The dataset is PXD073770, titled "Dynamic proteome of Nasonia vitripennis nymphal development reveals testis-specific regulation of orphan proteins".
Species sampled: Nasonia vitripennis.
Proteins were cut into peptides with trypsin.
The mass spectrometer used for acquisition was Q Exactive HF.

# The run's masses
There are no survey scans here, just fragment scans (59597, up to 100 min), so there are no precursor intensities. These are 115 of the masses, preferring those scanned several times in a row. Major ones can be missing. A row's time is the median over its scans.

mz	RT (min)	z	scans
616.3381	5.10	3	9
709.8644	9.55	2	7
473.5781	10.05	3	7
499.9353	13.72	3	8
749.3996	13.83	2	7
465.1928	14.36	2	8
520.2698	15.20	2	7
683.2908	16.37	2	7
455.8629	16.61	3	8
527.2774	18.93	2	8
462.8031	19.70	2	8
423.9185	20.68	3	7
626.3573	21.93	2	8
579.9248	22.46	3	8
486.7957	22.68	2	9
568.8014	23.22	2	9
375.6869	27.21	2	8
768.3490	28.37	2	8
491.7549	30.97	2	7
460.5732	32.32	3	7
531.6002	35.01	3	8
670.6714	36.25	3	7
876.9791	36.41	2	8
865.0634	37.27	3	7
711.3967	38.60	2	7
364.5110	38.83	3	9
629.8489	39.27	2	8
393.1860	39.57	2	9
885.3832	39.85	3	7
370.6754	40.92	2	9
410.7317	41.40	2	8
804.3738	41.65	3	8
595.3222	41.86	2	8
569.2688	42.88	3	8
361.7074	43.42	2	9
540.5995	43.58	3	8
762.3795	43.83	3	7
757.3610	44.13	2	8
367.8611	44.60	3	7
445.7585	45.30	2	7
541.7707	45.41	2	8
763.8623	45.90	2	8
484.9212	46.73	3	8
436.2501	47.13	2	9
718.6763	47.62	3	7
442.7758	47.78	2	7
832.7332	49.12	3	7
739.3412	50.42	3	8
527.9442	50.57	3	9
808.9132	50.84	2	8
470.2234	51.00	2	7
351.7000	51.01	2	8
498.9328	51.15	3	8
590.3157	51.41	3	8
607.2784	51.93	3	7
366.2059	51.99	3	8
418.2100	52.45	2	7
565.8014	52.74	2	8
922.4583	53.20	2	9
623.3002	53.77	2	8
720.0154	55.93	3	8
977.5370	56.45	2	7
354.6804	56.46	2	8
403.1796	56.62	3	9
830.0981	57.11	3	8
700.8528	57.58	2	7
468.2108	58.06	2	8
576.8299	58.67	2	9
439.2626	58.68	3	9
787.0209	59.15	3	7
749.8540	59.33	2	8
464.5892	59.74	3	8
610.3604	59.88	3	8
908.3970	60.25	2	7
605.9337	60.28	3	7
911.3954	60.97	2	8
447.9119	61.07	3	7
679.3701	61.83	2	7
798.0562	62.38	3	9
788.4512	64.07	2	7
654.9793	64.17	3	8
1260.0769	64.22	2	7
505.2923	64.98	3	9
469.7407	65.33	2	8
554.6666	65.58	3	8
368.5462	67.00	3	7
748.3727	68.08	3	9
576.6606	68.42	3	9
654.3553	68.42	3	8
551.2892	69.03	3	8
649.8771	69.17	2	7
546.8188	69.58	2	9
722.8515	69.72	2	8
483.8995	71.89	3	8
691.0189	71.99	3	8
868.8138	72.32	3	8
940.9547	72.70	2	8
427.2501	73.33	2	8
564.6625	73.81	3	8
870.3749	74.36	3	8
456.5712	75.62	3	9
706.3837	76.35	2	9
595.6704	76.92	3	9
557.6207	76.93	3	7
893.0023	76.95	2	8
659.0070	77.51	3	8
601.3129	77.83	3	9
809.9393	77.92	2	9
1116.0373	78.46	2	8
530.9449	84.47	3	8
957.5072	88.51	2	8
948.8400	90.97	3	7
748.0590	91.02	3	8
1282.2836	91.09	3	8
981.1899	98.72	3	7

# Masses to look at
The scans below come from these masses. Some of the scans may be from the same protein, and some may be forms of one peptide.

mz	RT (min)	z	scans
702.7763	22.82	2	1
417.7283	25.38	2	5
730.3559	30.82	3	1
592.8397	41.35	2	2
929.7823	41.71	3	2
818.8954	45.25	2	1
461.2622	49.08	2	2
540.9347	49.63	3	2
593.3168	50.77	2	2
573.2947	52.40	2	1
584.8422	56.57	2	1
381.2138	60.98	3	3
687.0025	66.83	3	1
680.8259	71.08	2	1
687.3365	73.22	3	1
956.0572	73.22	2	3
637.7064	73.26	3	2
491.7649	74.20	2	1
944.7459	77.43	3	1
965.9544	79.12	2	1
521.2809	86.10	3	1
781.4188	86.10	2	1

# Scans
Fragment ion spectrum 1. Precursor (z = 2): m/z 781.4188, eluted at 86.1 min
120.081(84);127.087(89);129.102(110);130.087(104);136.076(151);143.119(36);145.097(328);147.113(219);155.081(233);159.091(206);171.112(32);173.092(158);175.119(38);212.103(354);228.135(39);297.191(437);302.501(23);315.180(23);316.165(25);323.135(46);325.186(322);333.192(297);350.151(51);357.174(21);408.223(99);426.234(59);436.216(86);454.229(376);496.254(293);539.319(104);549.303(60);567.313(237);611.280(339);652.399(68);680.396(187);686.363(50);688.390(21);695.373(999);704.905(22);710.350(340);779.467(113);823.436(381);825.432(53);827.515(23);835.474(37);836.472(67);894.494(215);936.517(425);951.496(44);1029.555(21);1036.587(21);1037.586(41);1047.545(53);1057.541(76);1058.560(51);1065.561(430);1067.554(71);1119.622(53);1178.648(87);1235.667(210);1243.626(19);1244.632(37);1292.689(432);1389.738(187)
What each peak is: 129.102 y1-H2O+ | 130.087 y1-NH3+ | 136.076 Imm-Y | 143.119 internal GL-CO | 145.097 a2+ | 147.113 y1+ | 155.081 b2-H2O+ | 159.091 Imm-W | 171.112 internal GL | 173.092 b2+ | 212.103 internal PGG | 228.135 internal GGL | 315.180 y2-H2O+ | 316.165 y2-NH3+ | 325.186 internal PGGL | 333.192 y2+ | 350.151 internal YW | 357.174 internal GGLE | 454.229 internal PGGLE | 496.254 y3+ | 567.313 internal PGGLEL | 611.280 y4+ | 686.363 y12-H2O++ | 695.373 y12++ | 710.350 y5+ | 823.436 y6+ | 936.517 y7+ | 1047.545 y8-H2O+ | 1065.561 y8+ | 1178.648 y9+ | 1235.667 y10+ | 1292.689 y11+ | 1389.738 y12+
Call: TAPGGLELLVDYWK [0.99]
Source protein: Asparagine--tRNA ligase, cytoplasmic (100117945, A0A7M7Q0Y8)

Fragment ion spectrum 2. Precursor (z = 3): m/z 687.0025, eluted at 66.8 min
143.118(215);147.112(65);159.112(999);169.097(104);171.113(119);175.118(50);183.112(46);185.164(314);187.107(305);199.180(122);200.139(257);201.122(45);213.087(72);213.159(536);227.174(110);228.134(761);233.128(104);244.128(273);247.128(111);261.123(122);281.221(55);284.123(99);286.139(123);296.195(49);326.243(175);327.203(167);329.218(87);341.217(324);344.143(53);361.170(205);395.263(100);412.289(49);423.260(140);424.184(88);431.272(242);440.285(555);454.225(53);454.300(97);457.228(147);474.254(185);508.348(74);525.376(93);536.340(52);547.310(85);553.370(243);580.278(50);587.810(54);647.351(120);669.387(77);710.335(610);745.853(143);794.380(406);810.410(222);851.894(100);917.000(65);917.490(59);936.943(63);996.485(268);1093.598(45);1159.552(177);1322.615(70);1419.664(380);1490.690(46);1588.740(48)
What each peak is: 143.118 internal GI-CO | 147.112 y1+ | 159.112 a2+ | 169.097 b2-H2O+ | 171.113 internal GI | 187.107 b2+ | 213.087 internal DP | 233.128 internal PY-CO | 244.128 b3+ | 261.123 internal PY | 284.123 internal DPA | 286.139 internal GID | 424.184 internal PYY | 431.272 y3+ | 454.225 b5-H2O+ | 580.278 y8++ | 647.351 y5+ | 710.335 y10++ | 745.853 y11++ | 794.380 y12++ | 810.410 y6+ | 851.894 y13++ | 936.943 y15++ | 996.485 y7+ | 1159.552 y8+ | 1322.615 y9+ | 1419.664 y10+ | 1490.690 y11+
Call: SVGIDPAPYYWYTDQRK [0.99]
Source protein: Asparagine--tRNA ligase, cytoplasmic (100117945, A0A7M7Q0Y8)

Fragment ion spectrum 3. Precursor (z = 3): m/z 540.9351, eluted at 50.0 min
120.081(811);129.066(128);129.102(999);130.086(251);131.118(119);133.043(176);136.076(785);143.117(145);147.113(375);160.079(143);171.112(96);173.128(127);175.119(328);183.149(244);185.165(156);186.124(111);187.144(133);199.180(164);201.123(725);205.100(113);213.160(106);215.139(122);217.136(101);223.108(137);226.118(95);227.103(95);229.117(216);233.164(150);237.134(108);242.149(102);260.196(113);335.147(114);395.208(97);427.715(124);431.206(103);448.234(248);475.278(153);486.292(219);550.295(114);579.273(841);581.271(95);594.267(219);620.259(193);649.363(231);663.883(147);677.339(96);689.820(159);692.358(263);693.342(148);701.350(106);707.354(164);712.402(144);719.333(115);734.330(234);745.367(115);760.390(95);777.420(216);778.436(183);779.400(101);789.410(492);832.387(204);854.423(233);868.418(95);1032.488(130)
What each peak is: 133.043 Imm-C(cam) | 175.119 y1+ | 205.100 a2+ | 335.147 y2+ | 395.208 y6++ | 431.206 y3-NH3+ | 448.234 y3+ | 579.273 y4+ | 692.358 y5+ | 745.367 y12++ | 789.410 y6+ | 832.387 b7+ | 1032.488 y8+
Call: MTDKINEPIMLC(cam)R [0.99]
Source protein: Asparagine--tRNA ligase, cytoplasmic (100117945, A0A7M7Q0Y8)

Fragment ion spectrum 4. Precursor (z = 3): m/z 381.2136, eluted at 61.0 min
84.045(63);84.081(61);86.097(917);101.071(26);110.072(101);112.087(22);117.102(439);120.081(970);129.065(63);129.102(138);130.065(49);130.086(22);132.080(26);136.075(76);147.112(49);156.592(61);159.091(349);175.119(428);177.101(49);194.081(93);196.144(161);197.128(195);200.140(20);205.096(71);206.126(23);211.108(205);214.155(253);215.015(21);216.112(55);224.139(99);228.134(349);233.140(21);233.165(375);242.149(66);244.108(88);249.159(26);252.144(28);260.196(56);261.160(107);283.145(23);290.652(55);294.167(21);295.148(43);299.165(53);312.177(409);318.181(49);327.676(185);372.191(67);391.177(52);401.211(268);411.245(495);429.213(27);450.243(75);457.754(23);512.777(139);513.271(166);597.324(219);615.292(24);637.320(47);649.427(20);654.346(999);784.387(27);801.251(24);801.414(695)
What each peak is: 84.045 Imm-Q-NH3 | 86.097 Imm-L/I | 101.071 Imm-Q | 110.072 Imm-H | 112.087 Imm-R-NH3 | 120.081 Imm-F | 156.592 y2++ | 159.091 Imm-W | 175.119 y1+ | 177.101 internal FG-CO | 200.140 a2+ | 205.096 internal FG | 206.126 y3++ | 211.108 b2-NH3+ | 214.155 internal QI-CO | 216.112 internal GW-CO | 228.134 b2+ | 233.165 internal IF-CO | 242.149 internal QI | 244.108 internal GW | 261.160 internal IF | 290.652 y4-NH3++ | 294.167 y2-H2O+ | 295.148 y2-NH3+ | 299.165 y4++ | 312.177 y2+ | 318.181 internal IFG | 327.676 y5++ | 391.177 internal FGW | 401.211 y6++ | 411.245 y3+ | 457.754 y7++ | 513.271 y8-NH3++ | 597.324 y4+ | 637.320 y5-NH3+ | 654.346 y5+ | 784.387 y6-NH3+ | 801.414 y6+
Call: VQIFGWVHR [0.99]
Source protein: Asparagine--tRNA ligase, cytoplasmic (100117945, A0A7M7Q0Y8)

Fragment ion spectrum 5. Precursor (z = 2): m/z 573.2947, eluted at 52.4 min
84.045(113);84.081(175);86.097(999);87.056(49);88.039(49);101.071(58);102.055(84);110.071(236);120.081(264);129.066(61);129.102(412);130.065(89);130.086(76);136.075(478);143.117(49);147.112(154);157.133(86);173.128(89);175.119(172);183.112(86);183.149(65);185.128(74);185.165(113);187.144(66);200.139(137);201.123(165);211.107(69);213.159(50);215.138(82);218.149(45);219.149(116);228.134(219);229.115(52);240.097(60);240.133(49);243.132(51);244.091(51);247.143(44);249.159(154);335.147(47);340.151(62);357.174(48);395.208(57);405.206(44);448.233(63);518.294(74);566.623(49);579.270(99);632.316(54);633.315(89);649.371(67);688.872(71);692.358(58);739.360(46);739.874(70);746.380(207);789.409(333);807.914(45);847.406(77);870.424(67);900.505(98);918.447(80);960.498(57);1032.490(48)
Against scan 3, the neutral mass is about 475.21 Da lighter. Shared peaks include scan 3's y1+, y2+, y3+, y4+, y5+, y6+, y6++ and y8+. Moved by the same mass: scan 3's b7+ to 357.174 (b3+ here).
What each peak is: 84.045 Imm-E-H2O | 86.097 Imm-L/I | 87.056 Imm-N | 102.055 Imm-E | 175.119 y1+ | 200.139 a2+ | 211.107 b2-NH3+ | 228.134 b2+ | 335.147 y2+ | 340.151 b3-NH3+ | 357.174 b3+ | 395.208 y6++ | 448.233 y3+ | 579.270 y4+ | 692.358 y5+ | 789.409 y6+ | 918.447 y7+ | 1032.490 y8+
Call: INEPIMLC(cam)R [0.99]
Source protein: Asparagine--tRNA ligase, cytoplasmic (100117945, A0A7M7Q0Y8)

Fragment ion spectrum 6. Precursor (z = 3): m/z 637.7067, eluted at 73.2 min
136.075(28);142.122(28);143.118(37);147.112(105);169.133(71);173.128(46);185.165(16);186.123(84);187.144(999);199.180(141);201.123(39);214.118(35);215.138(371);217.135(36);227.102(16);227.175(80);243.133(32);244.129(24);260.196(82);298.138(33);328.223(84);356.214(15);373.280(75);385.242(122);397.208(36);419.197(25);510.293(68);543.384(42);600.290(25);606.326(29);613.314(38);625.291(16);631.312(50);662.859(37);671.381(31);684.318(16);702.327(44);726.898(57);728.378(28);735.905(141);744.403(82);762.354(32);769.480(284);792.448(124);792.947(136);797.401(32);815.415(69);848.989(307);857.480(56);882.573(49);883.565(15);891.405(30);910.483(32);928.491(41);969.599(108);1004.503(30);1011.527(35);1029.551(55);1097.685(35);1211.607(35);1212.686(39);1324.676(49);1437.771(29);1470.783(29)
What each peak is: 147.112 y1+ | 173.128 internal SL-CO | 187.144 y3++ | 199.180 internal II-CO | 201.123 internal SL | 215.138 b2+ | 227.102 internal PE | 227.175 internal II | 243.133 internal IE | 244.129 internal DK | 260.196 y2+ | 298.138 internal PEA | 328.223 b3+ | 373.280 y3+ | 385.242 y7++ | 397.208 internal PEAV | 510.293 internal PEAVL | 543.384 y5+ | 662.859 y12-NH3++ | 671.381 y12++ | 726.898 y13-H2O++ | 735.905 y13++ | 769.480 y7+ | 792.448 y14++ | 792.947 y14++ isotope | 848.989 y15++ | 882.573 y8+ | 969.599 y9+ | 1011.527 b9-H2O+ | 1029.551 b9+ | 1097.685 y10+ | 1470.783 y13+
Call: TIIIEEDKSLPEAVLIK [0.99]
Source protein: Asparagine--tRNA ligase, cytoplasmic (100117945, A0A7M7Q0Y8)

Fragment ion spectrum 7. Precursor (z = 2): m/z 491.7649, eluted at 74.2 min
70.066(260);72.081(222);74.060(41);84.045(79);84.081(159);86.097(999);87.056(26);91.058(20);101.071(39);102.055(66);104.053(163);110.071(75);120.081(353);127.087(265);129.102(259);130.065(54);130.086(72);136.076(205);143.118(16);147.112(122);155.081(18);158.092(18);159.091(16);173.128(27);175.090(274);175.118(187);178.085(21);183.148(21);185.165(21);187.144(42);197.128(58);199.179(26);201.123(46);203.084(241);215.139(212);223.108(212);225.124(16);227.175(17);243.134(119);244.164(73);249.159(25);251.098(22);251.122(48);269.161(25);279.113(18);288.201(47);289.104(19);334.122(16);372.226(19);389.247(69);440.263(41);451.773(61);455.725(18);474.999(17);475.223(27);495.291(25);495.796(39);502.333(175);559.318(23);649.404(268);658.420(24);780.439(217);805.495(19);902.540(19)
What each peak is: 74.060 Imm-T | 86.097 Imm-L/I | 104.053 Imm-M | 120.081 Imm-F | 158.092 y1-NH3+ | 175.090 a2+ | 175.118 y1+ | 187.144 internal IT-CO | 197.128 internal IT-H2O | 203.084 b2+ | 215.139 internal IT | 251.122 internal MF-CO | 279.113 internal MF | 288.201 y2+ | 334.122 b3+ | 372.226 y3-NH3+ | 389.247 y3+ | 502.333 y4+ | 649.404 y5+ | 780.439 y6+
Call: AMMFITLR [0.99]
Source protein: Asparagine--tRNA ligase, cytoplasmic (100117945, A0A7M7Q0Y8)

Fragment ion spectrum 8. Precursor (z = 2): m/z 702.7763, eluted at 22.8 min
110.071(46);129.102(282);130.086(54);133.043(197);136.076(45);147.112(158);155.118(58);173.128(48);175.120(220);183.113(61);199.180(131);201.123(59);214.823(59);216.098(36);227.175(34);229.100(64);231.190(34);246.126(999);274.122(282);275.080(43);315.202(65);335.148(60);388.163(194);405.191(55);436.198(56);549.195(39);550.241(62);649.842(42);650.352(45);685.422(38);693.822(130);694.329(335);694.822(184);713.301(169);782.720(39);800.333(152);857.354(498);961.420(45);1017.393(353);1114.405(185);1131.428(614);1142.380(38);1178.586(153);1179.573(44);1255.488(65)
What each peak is: 133.043 a1+ | 136.076 Imm-Y | 175.120 y1+ | 216.098 internal NT | 246.126 a2+ | 274.122 b2+ | 275.080 internal NC(cam) | 335.148 y2+ | 388.163 b3+ | 436.198 y3+ | 550.241 y4+ | 713.301 y5+ | 800.333 y6+ | 857.354 y7+ | 1017.393 y8+ | 1114.405 y9-NH3+ | 1131.428 y9+
Call: C(cam)LNC(cam)GSYNTC(cam)R [0.99]
Source protein: RING finger and CHY zinc finger domain-containing protein 1 (A0A7M7IWY6)

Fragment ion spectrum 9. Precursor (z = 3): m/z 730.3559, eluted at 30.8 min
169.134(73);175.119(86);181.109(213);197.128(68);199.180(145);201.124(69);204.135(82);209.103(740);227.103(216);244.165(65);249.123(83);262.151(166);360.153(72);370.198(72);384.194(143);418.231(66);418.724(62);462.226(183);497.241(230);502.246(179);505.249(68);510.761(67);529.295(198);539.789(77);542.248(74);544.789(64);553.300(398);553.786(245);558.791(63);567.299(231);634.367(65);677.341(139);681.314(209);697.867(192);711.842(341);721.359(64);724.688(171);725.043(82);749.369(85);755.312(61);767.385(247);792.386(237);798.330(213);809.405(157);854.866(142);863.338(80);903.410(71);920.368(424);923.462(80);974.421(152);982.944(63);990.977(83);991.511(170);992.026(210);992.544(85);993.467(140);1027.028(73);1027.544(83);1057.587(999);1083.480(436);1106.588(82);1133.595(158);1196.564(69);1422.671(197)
What each peak is: 181.109 a2+ | 204.135 y2+ | 209.103 b2+ | 227.103 internal EP | 384.194 b7++ | 462.226 y4+ | 497.241 b9++ | 505.249 b5-H2O+ | 542.248 y9++ | 544.789 b10-H2O++ | 553.786 b10++ | 677.341 y6+ | 711.842 y12++ | 724.688 precursor-NH3+++ | 749.369 b7-H2O+ | 767.385 b7+ | 792.386 y7+ | 903.410 y8-NH3+ | 990.977 y17++ | 993.467 b9+ | 1083.480 y9+ | 1196.564 y10+ | 1422.671 y12+
Call: HAGKEPFPEIYQDSKEEGK [0.90]
Source protein: Asparagine--tRNA ligase, cytoplasmic (100117945, A0A7M7Q0Y8)
Likely interfering peptide: HAETLEKNPLPTKEAIAAEK (3+, m/z 730.73): 418.231 y4+ | 681.314 b6+ | 1057.587 y10+ | 1133.595 b10+

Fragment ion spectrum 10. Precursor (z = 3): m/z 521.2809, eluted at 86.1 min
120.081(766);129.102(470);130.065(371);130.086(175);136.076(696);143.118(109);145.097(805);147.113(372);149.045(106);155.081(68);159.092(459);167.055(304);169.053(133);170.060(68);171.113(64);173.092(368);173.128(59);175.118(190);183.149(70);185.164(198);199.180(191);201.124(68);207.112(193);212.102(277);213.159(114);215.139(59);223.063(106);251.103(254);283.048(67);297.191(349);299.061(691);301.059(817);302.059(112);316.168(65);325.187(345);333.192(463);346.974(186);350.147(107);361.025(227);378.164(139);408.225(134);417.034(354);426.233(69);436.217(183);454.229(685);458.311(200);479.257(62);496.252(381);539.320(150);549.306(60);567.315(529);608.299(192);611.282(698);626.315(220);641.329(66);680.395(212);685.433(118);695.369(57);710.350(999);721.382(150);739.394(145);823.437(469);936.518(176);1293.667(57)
Same neutral mass as scan 1, at another charge and at about the same time. Recurring here: scan 1's y1+, y2+, y3+, y4+, y5+, y6+, y7+ and y12++.
What each peak is: 129.102 y1-H2O+ | 130.086 y1-NH3+ | 136.076 Imm-Y | 143.118 internal GL-CO | 145.097 a2+ | 147.113 y1+ | 155.081 b2-H2O+ | 159.092 Imm-W | 171.113 internal GL | 173.092 b2+ | 185.164 internal LV-CO | 212.102 internal PGG | 213.159 internal LV | 316.168 y2-NH3+ | 325.187 internal PGGL | 333.192 y2+ | 350.147 internal YW | 378.164 internal VDY | 454.229 internal PGGLE | 479.257 b6-H2O+ | 496.252 y3+ | 567.315 internal PGGLEL | 608.299 b7-H2O+ | 611.282 y4+ | 626.315 b7+ | 695.369 y12++ | 710.350 y5+ | 721.382 b8-H2O+ | 739.394 b8+ | 823.437 y6+ | 936.518 y7+
Call: TAPGGLELLVDYWK [0.99]
Source protein: Asparagine--tRNA ligase, cytoplasmic (100117945, A0A7M7Q0Y8)

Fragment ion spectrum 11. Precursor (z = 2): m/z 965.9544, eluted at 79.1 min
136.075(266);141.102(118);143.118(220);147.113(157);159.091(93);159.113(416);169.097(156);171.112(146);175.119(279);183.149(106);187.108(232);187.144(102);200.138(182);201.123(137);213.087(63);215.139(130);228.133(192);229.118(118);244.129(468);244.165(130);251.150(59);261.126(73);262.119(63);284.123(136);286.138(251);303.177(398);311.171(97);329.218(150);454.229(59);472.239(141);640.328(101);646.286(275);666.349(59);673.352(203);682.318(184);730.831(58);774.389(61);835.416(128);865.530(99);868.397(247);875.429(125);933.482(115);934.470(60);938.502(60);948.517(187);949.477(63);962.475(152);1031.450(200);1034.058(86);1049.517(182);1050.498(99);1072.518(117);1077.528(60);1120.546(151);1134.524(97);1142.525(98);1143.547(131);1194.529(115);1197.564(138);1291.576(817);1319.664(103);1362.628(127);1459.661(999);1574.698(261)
Relative to scan 2, the neutral mass is about 128.09 Da lighter. The peaks in common include scan 2's b2+ and b3+. Shifted by that mass: that scan's y3+ to 303.177 (y2+ here), y6+ to 682.318 (y5+ here), y7+ to 868.397 (y6+ here), y8+ to 1031.450 (y7+ here), y9+ to 1194.529 (y8+ here).
What each peak is: 136.075 Imm-Y | 143.118 internal GI-CO | 159.091 Imm-W | 159.113 a2+ | 169.097 b2-H2O+ | 171.112 internal GI | 175.119 y1+ | 187.108 b2+ | 201.123 internal ID-CO | 213.087 internal DP | 229.118 internal ID | 244.129 b3+ | 261.126 internal PY | 284.123 internal DPA | 286.138 internal GID | 303.177 y2+ | 454.229 b5-H2O+ | 472.239 b5+ | 640.328 b7+ | 646.286 y9++ | 682.318 y5+ | 868.397 y6+ | 1031.450 y7+ | 1194.529 y8+ | 1291.576 y9+ | 1362.628 y10+ | 1459.661 y11+ | 1574.698 y12+
Call: SVGIDPAPYYWYTDQR [0.99]
Source protein: Asparagine--tRNA ligase, cytoplasmic (100117945, A0A7M7Q0Y8)

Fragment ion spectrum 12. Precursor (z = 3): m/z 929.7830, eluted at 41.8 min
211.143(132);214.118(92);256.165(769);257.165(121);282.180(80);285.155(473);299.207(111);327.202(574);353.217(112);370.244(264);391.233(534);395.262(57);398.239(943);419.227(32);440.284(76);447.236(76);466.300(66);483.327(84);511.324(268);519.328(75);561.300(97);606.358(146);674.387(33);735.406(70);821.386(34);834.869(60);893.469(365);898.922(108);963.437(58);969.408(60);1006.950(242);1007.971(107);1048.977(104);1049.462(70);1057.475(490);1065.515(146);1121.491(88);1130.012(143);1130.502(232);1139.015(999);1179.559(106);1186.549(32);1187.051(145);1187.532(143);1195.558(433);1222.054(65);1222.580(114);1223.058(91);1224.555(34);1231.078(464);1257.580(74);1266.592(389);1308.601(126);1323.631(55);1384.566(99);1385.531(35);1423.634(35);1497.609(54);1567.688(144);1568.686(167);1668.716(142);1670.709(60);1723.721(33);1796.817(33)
What each peak is: 256.165 b3+ | 299.207 a4+ | 327.202 b4+ | 370.244 a5+ | 391.233 y3+ | 398.239 b5+ | 419.227 internal AAIY | 447.236 y8++ | 483.327 a6+ | 511.324 b6+ | 519.328 y4+ | 606.358 y5+ | 674.387 b7+ | 735.406 y6+ | 834.869 y16++ | 893.469 y8+ | 898.922 y17++ | 963.437 y18++ | 1006.950 y19++ | 1048.977 y20-NH3++ | 1057.475 y20++ | 1065.515 y10+ | 1130.012 y21-H2O++ | 1130.502 y21-NH3++ | 1139.015 y21++ | 1179.559 y11+ | 1186.549 y22-H2O++ | 1187.051 y22-NH3++ | 1195.558 y22++ | 1222.054 y23-H2O++ | 1231.078 y23++ | 1257.580 y24-H2O++ | 1266.592 y24++ | 1308.601 y12+ | 1423.634 y13+ | 1567.688 y15+ | 1568.686 y15+ isotope | 1668.716 y16+ | 1796.817 y17+
Call: AAIAAIYTSEKTGSDENGDGTESKPFK [0.99]
Source protein: Asparagine--tRNA ligase, cytoplasmic (100117945, A0A7M7Q0Y8)

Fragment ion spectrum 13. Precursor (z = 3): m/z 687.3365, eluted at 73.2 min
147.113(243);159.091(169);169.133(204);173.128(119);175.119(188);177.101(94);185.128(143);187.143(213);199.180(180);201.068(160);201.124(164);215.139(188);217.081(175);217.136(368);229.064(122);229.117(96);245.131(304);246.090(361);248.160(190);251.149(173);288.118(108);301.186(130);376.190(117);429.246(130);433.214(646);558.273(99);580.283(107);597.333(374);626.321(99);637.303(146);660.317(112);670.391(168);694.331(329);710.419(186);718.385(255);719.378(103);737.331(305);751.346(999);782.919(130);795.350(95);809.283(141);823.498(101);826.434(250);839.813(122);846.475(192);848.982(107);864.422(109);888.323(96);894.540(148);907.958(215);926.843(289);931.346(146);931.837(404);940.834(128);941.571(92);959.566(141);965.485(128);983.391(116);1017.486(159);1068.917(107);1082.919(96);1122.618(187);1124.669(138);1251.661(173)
What each peak is: 147.113 y1+ | 229.064 b2-NH3+ | 246.090 b2+ | 248.160 y2+ | 288.118 internal SEA | 626.321 y10++ | 718.385 y6+ | 782.919 y13++ | 826.434 y14++ | 846.475 y7+ | 907.958 y15++ | 959.566 y8+ | 1122.618 y9+ | 1251.661 y10+
Call: MNYSEAIEYLKENNITK [0.99]
Source protein: Asparagine--tRNA ligase, cytoplasmic (100117945, A0A7M7Q0Y8)

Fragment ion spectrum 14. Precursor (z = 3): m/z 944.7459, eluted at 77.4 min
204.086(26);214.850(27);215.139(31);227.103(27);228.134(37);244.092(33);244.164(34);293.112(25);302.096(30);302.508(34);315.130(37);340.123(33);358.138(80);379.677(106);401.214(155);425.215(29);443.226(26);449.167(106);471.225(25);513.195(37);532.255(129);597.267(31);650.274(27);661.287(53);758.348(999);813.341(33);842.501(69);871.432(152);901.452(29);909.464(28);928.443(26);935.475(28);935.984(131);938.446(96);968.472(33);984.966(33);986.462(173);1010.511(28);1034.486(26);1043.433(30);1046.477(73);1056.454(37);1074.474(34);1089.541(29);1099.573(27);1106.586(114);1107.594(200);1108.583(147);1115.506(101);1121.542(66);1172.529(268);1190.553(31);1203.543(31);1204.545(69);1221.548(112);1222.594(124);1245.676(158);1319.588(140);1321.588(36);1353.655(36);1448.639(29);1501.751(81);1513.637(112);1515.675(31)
What each peak is: 215.139 internal IT | 227.103 internal PE | 228.134 internal NI | 244.092 b2+ | 293.112 internal YE | 302.096 internal GED | 340.123 b3-H2O+ | 358.138 b3+ | 379.677 y6++ | 401.214 y3+ | 443.226 a4+ | 449.167 internal FGED | 471.225 b4+ | 532.255 y4+ | 661.287 y5+ | 758.348 y6+ | 871.432 y7+ | 986.462 y8+ | 1046.477 a10+ | 1056.454 b10-H2O+ | 1074.474 b10+ | 1115.506 y9+ | 1172.529 y10+ | 1203.543 b11-H2O+ | 1221.548 b11+ | 1319.588 y11+ | 1448.639 y12+ | 1513.637 b13+
Call: ENNITKDDGSFYEFGEDIPEMPER [0.99]
Source protein: Asparagine--tRNA ligase, cytoplasmic (100117945, A0A7M7Q0Y8)

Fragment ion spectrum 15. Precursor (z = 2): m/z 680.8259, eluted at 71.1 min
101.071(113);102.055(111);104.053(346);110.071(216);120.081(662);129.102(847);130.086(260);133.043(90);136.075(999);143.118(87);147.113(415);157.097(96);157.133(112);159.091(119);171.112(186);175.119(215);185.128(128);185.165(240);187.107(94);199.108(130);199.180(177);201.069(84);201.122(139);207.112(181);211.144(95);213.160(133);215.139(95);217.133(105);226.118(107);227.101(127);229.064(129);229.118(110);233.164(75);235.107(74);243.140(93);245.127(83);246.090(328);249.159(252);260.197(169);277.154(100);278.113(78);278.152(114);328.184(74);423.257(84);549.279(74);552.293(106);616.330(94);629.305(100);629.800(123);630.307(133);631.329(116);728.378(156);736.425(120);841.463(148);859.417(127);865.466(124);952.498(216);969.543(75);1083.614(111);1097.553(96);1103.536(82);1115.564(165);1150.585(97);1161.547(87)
Relative to scan 13, the neutral mass is about 699.35 Da lighter. Recurring here: that scan's b2+ and y1+. Shifted by that mass: scan 13's y9+ to 423.257 (y3+ here).
What each peak is: 102.055 Imm-E | 104.053 Imm-M | 129.102 y1-H2O+ | 130.086 y1-NH3+ | 136.075 Imm-Y | 147.113 y1+ | 229.064 b2-NH3+ | 246.090 b2+ | 260.197 y2+ | 423.257 y3+ | 549.279 y9-H2O++ | 736.425 y6+ | 865.466 y7+ | 952.498 y8+ | 1097.553 y9-H2O+ | 1115.564 y9+
Call: MNYSEAIEYLK [0.99]
Source protein: Asparagine--tRNA ligase, cytoplasmic (100117945, A0A7M7Q0Y8)

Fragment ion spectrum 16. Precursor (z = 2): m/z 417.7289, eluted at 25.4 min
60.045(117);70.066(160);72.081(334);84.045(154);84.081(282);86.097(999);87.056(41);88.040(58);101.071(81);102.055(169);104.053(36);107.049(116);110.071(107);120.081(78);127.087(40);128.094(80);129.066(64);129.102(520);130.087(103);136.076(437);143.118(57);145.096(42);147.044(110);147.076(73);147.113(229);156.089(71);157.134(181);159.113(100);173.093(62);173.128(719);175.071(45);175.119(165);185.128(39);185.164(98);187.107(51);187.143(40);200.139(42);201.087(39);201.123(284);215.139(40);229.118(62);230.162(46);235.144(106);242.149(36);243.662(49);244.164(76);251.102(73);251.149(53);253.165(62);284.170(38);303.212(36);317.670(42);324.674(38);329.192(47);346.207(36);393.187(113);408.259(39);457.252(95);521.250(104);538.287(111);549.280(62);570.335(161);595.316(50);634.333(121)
What each peak is: 60.045 a1+ | 84.045 Imm-Q-NH3 | 86.097 Imm-L/I | 101.071 Imm-Q | 104.053 Imm-M | 173.128 a2+ | 175.119 y1+ | 201.123 b2+ | 317.670 y5++ | 329.192 y3-CH4SO+ | 393.187 y3+ | 457.252 y4-CH4SO+ | 521.250 y4+ | 570.335 y5-CH4SO+ | 634.333 y5+
Call: SILQAM(ox)R [0.98]
Source protein: Asparagine--tRNA ligase, cytoplasmic (100117945, A0A7M7Q0Y8)

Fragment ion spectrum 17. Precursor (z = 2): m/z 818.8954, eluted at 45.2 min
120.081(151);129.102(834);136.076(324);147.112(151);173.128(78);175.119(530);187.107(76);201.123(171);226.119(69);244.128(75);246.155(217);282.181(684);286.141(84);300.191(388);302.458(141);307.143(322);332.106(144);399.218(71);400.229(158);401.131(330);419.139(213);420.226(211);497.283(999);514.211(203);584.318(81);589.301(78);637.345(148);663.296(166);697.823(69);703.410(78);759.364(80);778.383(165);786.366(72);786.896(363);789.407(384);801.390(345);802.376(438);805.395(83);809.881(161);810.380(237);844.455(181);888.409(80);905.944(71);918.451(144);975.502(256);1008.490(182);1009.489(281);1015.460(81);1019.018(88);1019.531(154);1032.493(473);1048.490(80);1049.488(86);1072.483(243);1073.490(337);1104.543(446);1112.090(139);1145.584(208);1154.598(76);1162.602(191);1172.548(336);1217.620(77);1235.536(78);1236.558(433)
Compared with scan 3, the neutral mass is about 15.99 Da heavier. The peaks in common include that scan's y1+, y6+ and y8+.
What each peak is: 175.119 y1+ | 637.345 y10++ | 786.896 precursor-CH4SO++ | 789.407 y6+ | 809.881 precursor-H2O++ | 810.380 precursor-NH3++ | 918.451 y7+ | 1015.460 y8-NH3+ | 1032.493 y8+ | 1145.584 y9+ | 1172.548 b10-NH3+
Call: M(ox)TDKINEPIMLC(cam)R [0.99]
Source protein: Asparagine--tRNA ligase, cytoplasmic (100117945, A0A7M7Q0Y8)
Likely interfering peptide: VSLVYGQM(ox)NEPPGAR (2+, m/z 817.40): 187.107 b2+ | 246.155 y2+ | 300.191 b3+ | 400.229 y4+ | 497.283 y5+ | 1072.483 y10+

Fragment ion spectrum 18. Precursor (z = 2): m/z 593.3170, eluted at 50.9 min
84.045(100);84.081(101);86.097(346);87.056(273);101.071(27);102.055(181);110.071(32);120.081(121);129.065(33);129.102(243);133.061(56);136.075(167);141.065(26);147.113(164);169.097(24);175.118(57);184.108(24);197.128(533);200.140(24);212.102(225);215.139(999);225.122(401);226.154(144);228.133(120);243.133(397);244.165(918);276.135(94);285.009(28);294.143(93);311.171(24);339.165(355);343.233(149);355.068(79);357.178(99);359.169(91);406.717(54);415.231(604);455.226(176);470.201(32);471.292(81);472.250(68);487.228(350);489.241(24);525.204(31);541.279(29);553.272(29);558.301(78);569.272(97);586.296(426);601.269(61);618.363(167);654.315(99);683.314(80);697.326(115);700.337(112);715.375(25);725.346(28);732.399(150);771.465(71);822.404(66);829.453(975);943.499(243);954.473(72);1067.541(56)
What each peak is: 84.045 Imm-E-H2O | 84.081 Imm-K-NH3 | 86.097 Imm-L/I | 87.056 Imm-N | 101.071 Imm-Q | 102.055 a1+ | 120.081 Imm-F | 129.102 y1-H2O+ | 147.113 y1+ | 184.108 internal NP-CO | 197.128 internal VP | 200.140 internal LN-CO | 212.102 internal NP | 215.139 a2+ | 225.122 b2-H2O+ | 226.154 y2-H2O+ | 228.133 internal LN | 243.133 b2+ | 244.165 y2+ | 276.135 internal FQ | 339.165 b3-H2O+ | 343.233 y3+ | 357.178 b3+ | 359.169 internal PNF | 406.717 y7-NH3++ | 415.231 y7++ | 471.292 y4+ | 472.250 y8++ | 487.228 internal PNFQ | 489.241 internal NFQV | 586.296 internal PNFQV | 618.363 y5+ | 697.326 b6-H2O+ | 715.375 y6-NH3+ | 732.399 y6+ | 829.453 y7+ | 943.499 y8+
Call: ELNPNFQVPK [0.99]
Source protein: Asparagine--tRNA ligase, cytoplasmic (100117945, A0A7M7Q0Y8)

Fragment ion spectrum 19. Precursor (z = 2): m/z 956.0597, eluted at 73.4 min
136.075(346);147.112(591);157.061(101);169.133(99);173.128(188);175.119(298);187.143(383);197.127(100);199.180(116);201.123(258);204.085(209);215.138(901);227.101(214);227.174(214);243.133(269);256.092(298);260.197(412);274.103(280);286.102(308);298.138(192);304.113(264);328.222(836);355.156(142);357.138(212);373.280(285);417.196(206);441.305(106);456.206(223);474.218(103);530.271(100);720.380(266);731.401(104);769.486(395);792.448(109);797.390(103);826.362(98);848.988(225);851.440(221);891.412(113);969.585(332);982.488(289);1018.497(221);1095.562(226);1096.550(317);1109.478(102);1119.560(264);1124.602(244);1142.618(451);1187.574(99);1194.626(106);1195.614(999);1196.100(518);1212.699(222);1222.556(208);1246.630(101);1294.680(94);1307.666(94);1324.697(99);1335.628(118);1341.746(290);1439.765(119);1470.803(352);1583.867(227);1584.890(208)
The same neutral mass as scan 6, at another charge and at about the same time. Shared peaks include scan 6's y1+, y2+, y3+, y7+, y9+, y13+, y14++ and y15++.
What each peak is: 147.112 y1+ | 173.128 internal SL-CO | 187.143 a2+ | 197.127 b2-H2O+ | 199.180 internal II-CO | 201.123 internal SL | 215.138 b2+ | 227.101 internal PE | 227.174 internal II | 243.133 internal IE | 260.197 y2+ | 298.138 internal PEA | 328.222 b3+ | 373.280 y3+ | 441.305 b4+ | 720.380 b13++ | 769.486 y7+ | 792.448 y14++ | 848.988 y15++ | 969.585 y9+ | 1124.602 b10-H2O+ | 1142.618 b10+ | 1212.699 y11+ | 1341.746 y12+ | 1439.765 b13+ | 1470.803 y13+ | 1583.867 y14+
Call: TIIIEEDKSLPEAVLIK [0.99]
Source protein: Asparagine--tRNA ligase, cytoplasmic (100117945, A0A7M7Q0Y8)

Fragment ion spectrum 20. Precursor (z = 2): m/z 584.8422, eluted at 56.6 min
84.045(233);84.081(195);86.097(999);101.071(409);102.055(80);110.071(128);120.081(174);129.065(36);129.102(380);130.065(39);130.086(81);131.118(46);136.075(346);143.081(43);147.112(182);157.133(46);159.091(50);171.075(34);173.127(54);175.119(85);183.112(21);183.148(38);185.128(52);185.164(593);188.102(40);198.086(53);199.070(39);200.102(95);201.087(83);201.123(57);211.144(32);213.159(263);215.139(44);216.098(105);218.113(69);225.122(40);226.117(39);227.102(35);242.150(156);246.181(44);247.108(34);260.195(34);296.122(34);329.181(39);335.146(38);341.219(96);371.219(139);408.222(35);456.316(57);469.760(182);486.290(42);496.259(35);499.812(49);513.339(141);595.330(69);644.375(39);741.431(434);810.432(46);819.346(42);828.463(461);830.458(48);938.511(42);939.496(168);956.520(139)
What each peak is: 84.045 Imm-Q-NH3 | 84.081 Imm-K-NH3 | 86.097 Imm-L/I | 101.071 Imm-Q | 129.102 y1-H2O+ | 130.086 y1-NH3+ | 147.112 y1+ | 183.148 internal PL-CO | 185.164 a2+ | 188.102 internal QS-CO | 198.086 internal QS-H2O | 211.144 internal PL | 213.159 b2+ | 216.098 internal QS | 242.150 internal LQ | 246.181 y2+ | 329.181 internal LQS | 341.219 b3+ | 371.219 y7++ | 456.316 y4+ | 469.760 y9-H2O++ | 496.259 internal PMGPL | 513.339 y5+ | 595.330 internal PMGPLV | 644.375 y6+ | 741.431 y7+ | 828.463 y8+ | 938.511 y9-H2O+ | 939.496 y9-NH3+ | 956.520 y9+
Call: VLQSPMGPLVK [0.99]
Source protein: Asparagine--tRNA ligase, cytoplasmic (100117945, A0A7M7Q0Y8)

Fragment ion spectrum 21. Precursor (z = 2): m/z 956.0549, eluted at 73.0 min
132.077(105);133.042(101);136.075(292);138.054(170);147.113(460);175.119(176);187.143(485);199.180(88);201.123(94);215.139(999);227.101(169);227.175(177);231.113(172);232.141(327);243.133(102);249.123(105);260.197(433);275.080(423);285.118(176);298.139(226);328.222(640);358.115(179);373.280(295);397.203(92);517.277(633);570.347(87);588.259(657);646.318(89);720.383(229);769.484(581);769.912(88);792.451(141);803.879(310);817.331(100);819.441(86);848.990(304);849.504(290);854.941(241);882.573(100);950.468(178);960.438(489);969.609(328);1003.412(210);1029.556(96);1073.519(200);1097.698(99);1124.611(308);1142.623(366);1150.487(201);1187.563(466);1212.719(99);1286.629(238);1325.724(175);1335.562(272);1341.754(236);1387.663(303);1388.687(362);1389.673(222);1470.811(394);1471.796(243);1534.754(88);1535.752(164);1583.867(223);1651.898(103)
Same neutral mass as scan 6, at another charge and at about the same time. The peaks in common include that scan's y3+, y7+, y8+, y9+, y10+, y13+, y14++ and y15++.
What each peak is: 147.113 y1+ | 187.143 a2+ | 199.180 internal II-CO | 201.123 internal SL | 215.139 b2+ | 227.101 internal PE | 227.175 internal II | 243.133 internal IE | 260.197 y2+ | 298.139 internal PEA | 328.222 b3+ | 373.280 y3+ | 570.347 b5+ | 720.383 b13++ | 769.484 y7+ | 769.912 b14++ | 792.451 y14++ | 848.990 y15++ | 882.573 y8+ | 969.609 y9+ | 1029.556 b9+ | 1097.698 y10+ | 1124.611 b10-H2O+ | 1142.623 b10+ | 1212.719 y11+ | 1341.754 y12+ | 1470.811 y13+ | 1583.867 y14+ | 1651.898 b15+
Call: TIIIEEDKSLPEAVLIK [0.99]
Source protein: Asparagine--tRNA ligase, cytoplasmic (100117945, A0A7M7Q0Y8)

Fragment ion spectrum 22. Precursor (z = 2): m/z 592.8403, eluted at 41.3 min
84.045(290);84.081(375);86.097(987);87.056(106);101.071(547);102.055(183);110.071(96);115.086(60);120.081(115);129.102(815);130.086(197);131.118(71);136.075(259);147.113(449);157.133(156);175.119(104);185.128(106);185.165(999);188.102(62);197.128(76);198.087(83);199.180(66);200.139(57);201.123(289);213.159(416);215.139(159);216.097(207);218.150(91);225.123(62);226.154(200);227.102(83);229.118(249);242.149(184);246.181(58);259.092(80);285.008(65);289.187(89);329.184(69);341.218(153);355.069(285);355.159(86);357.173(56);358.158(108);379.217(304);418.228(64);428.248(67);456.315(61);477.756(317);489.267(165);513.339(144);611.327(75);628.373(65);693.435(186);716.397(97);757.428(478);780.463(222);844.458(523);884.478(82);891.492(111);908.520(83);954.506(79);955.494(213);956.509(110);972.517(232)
Against scan 20, this peptide measures about 16.00 Da heavier. The peaks in common include that scan's b2+, b3+, y1+, y2+, y4+ and y5+. Shifted by that mass, divided by the ion's charge: scan 20's y7+ to 757.428, y7++ to 379.217, y8+ to 844.458, y9+ to 972.517.
What each peak is: 84.045 Imm-Q-NH3 | 84.081 Imm-K-NH3 | 86.097 Imm-L/I | 101.071 Imm-Q | 129.102 y1-H2O+ | 130.086 y1-NH3+ | 147.113 y1+ | 185.165 a2+ | 188.102 internal QS-CO | 198.087 internal QS-H2O | 213.159 b2+ | 216.097 internal QS | 242.149 internal LQ | 246.181 y2+ | 329.184 internal LQS | 341.218 b3+ | 379.217 y7++ | 428.248 b4+ | 456.315 y4+ | 477.756 y9-H2O++ | 513.339 y5+ | 757.428 y7+ | 780.463 y8-CH4SO+ | 844.458 y8+ | 908.520 y9-CH4SO+ | 954.506 y9-H2O+ | 955.494 y9-NH3+ | 972.517 y9+
Call: VLQSPM(ox)GPLVK [0.99]
Source protein: Asparagine--tRNA ligase, cytoplasmic (100117945, A0A7M7Q0Y8)

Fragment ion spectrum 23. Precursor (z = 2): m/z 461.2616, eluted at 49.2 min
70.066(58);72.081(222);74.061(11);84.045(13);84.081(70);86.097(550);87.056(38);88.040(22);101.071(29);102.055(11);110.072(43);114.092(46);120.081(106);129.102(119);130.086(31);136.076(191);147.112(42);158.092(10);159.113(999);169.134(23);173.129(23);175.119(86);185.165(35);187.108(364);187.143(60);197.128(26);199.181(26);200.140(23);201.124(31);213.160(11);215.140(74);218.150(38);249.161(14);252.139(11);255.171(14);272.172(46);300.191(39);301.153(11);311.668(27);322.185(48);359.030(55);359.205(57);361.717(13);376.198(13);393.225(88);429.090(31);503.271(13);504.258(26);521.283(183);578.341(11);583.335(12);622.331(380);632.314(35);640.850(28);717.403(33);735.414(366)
What each peak is: 72.081 Imm-V | 74.061 Imm-T | 84.045 Imm-Q-NH3 | 86.097 Imm-L/I | 101.071 Imm-Q | 120.081 Imm-F | 158.092 y1-NH3+ | 159.113 a2+ | 175.119 y1+ | 185.165 internal VL-CO | 187.108 b2+ | 187.143 internal LT-CO | 197.128 internal LT-H2O | 213.160 internal VL | 215.140 internal LT | 300.191 b3+ | 301.153 internal TQA | 311.668 y5++ | 322.185 y2+ | 359.205 y6-H2O++ | 376.198 y3-NH3+ | 393.225 y3+ | 503.271 y4-H2O+ | 504.258 y4-NH3+ | 521.283 y4+ | 622.331 y5+ | 717.403 y6-H2O+ | 735.414 y6+
Call: SVLTQAFR [0.99]
Source protein: Asparagine--tRNA ligase, cytoplasmic (100117945, A0A7M7Q0Y8)

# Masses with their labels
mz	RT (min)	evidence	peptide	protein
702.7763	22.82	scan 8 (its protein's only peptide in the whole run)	C(cam)LNC(cam)GSYNTC(cam)R	RING finger and CHY zinc finger domain-containing protein 1 (A0A7M7IWY6) (rests on one peptide)
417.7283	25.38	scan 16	SILQAM(ox)R	Asparagine--tRNA ligase, cytoplasmic (A0A7M7Q0Y8)
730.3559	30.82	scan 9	HAGKEPFPEIYQDSKEEGK	Asparagine--tRNA ligase, cytoplasmic (A0A7M7Q0Y8)
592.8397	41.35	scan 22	VLQSPM(ox)GPLVK	Asparagine--tRNA ligase, cytoplasmic (A0A7M7Q0Y8)
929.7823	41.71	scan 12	AAIAAIYTSEKTGSDENGDGTESKPFK	Asparagine--tRNA ligase, cytoplasmic (A0A7M7Q0Y8)
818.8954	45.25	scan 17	M(ox)TDKINEPIMLC(cam)R	Asparagine--tRNA ligase, cytoplasmic (A0A7M7Q0Y8)
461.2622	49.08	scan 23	SVLTQAFR	Asparagine--tRNA ligase, cytoplasmic (A0A7M7Q0Y8)
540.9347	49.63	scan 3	MTDKINEPIMLC(cam)R	Asparagine--tRNA ligase, cytoplasmic (A0A7M7Q0Y8)
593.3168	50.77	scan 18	ELNPNFQVPK	Asparagine--tRNA ligase, cytoplasmic (A0A7M7Q0Y8)
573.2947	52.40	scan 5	INEPIMLC(cam)R	Asparagine--tRNA ligase, cytoplasmic (A0A7M7Q0Y8)
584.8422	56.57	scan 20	VLQSPMGPLVK	Asparagine--tRNA ligase, cytoplasmic (A0A7M7Q0Y8)
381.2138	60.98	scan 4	VQIFGWVHR	Asparagine--tRNA ligase, cytoplasmic (A0A7M7Q0Y8)
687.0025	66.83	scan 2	SVGIDPAPYYWYTDQRK	Asparagine--tRNA ligase, cytoplasmic (A0A7M7Q0Y8)
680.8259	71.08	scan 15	MNYSEAIEYLK	Asparagine--tRNA ligase, cytoplasmic (A0A7M7Q0Y8)
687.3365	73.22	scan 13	MNYSEAIEYLKENNITK	Asparagine--tRNA ligase, cytoplasmic (A0A7M7Q0Y8)
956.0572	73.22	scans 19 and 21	TIIIEEDKSLPEAVLIK	Asparagine--tRNA ligase, cytoplasmic (A0A7M7Q0Y8)
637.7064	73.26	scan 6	TIIIEEDKSLPEAVLIK	Asparagine--tRNA ligase, cytoplasmic (A0A7M7Q0Y8)
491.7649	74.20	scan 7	AMMFITLR	Asparagine--tRNA ligase, cytoplasmic (A0A7M7Q0Y8)
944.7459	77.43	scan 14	ENNITKDDGSFYEFGEDIPEMPER	Asparagine--tRNA ligase, cytoplasmic (A0A7M7Q0Y8)
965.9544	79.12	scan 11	SVGIDPAPYYWYTDQR	Asparagine--tRNA ligase, cytoplasmic (A0A7M7Q0Y8)
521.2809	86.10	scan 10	TAPGGLELLVDYWK	Asparagine--tRNA ligase, cytoplasmic (A0A7M7Q0Y8)
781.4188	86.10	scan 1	TAPGGLELLVDYWK	Asparagine--tRNA ligase, cytoplasmic (A0A7M7Q0Y8)

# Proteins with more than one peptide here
- Scans 1, 2, 3, 4, 5, 6, 7, 9, 10, 11, 12, 13, 14, 15, 16, 17, 18, 19, 20, 21, 22 and 23: 17 peptides of Asparagine--tRNA ligase, cytoplasmic (100117945, A0A7M7Q0Y8). These scans cover residues 8-60, 107-123, 135-143, 150-157, 200-213, 257-264, 372-392, 398-432, 434-446 and 498-514 of its 555 residues.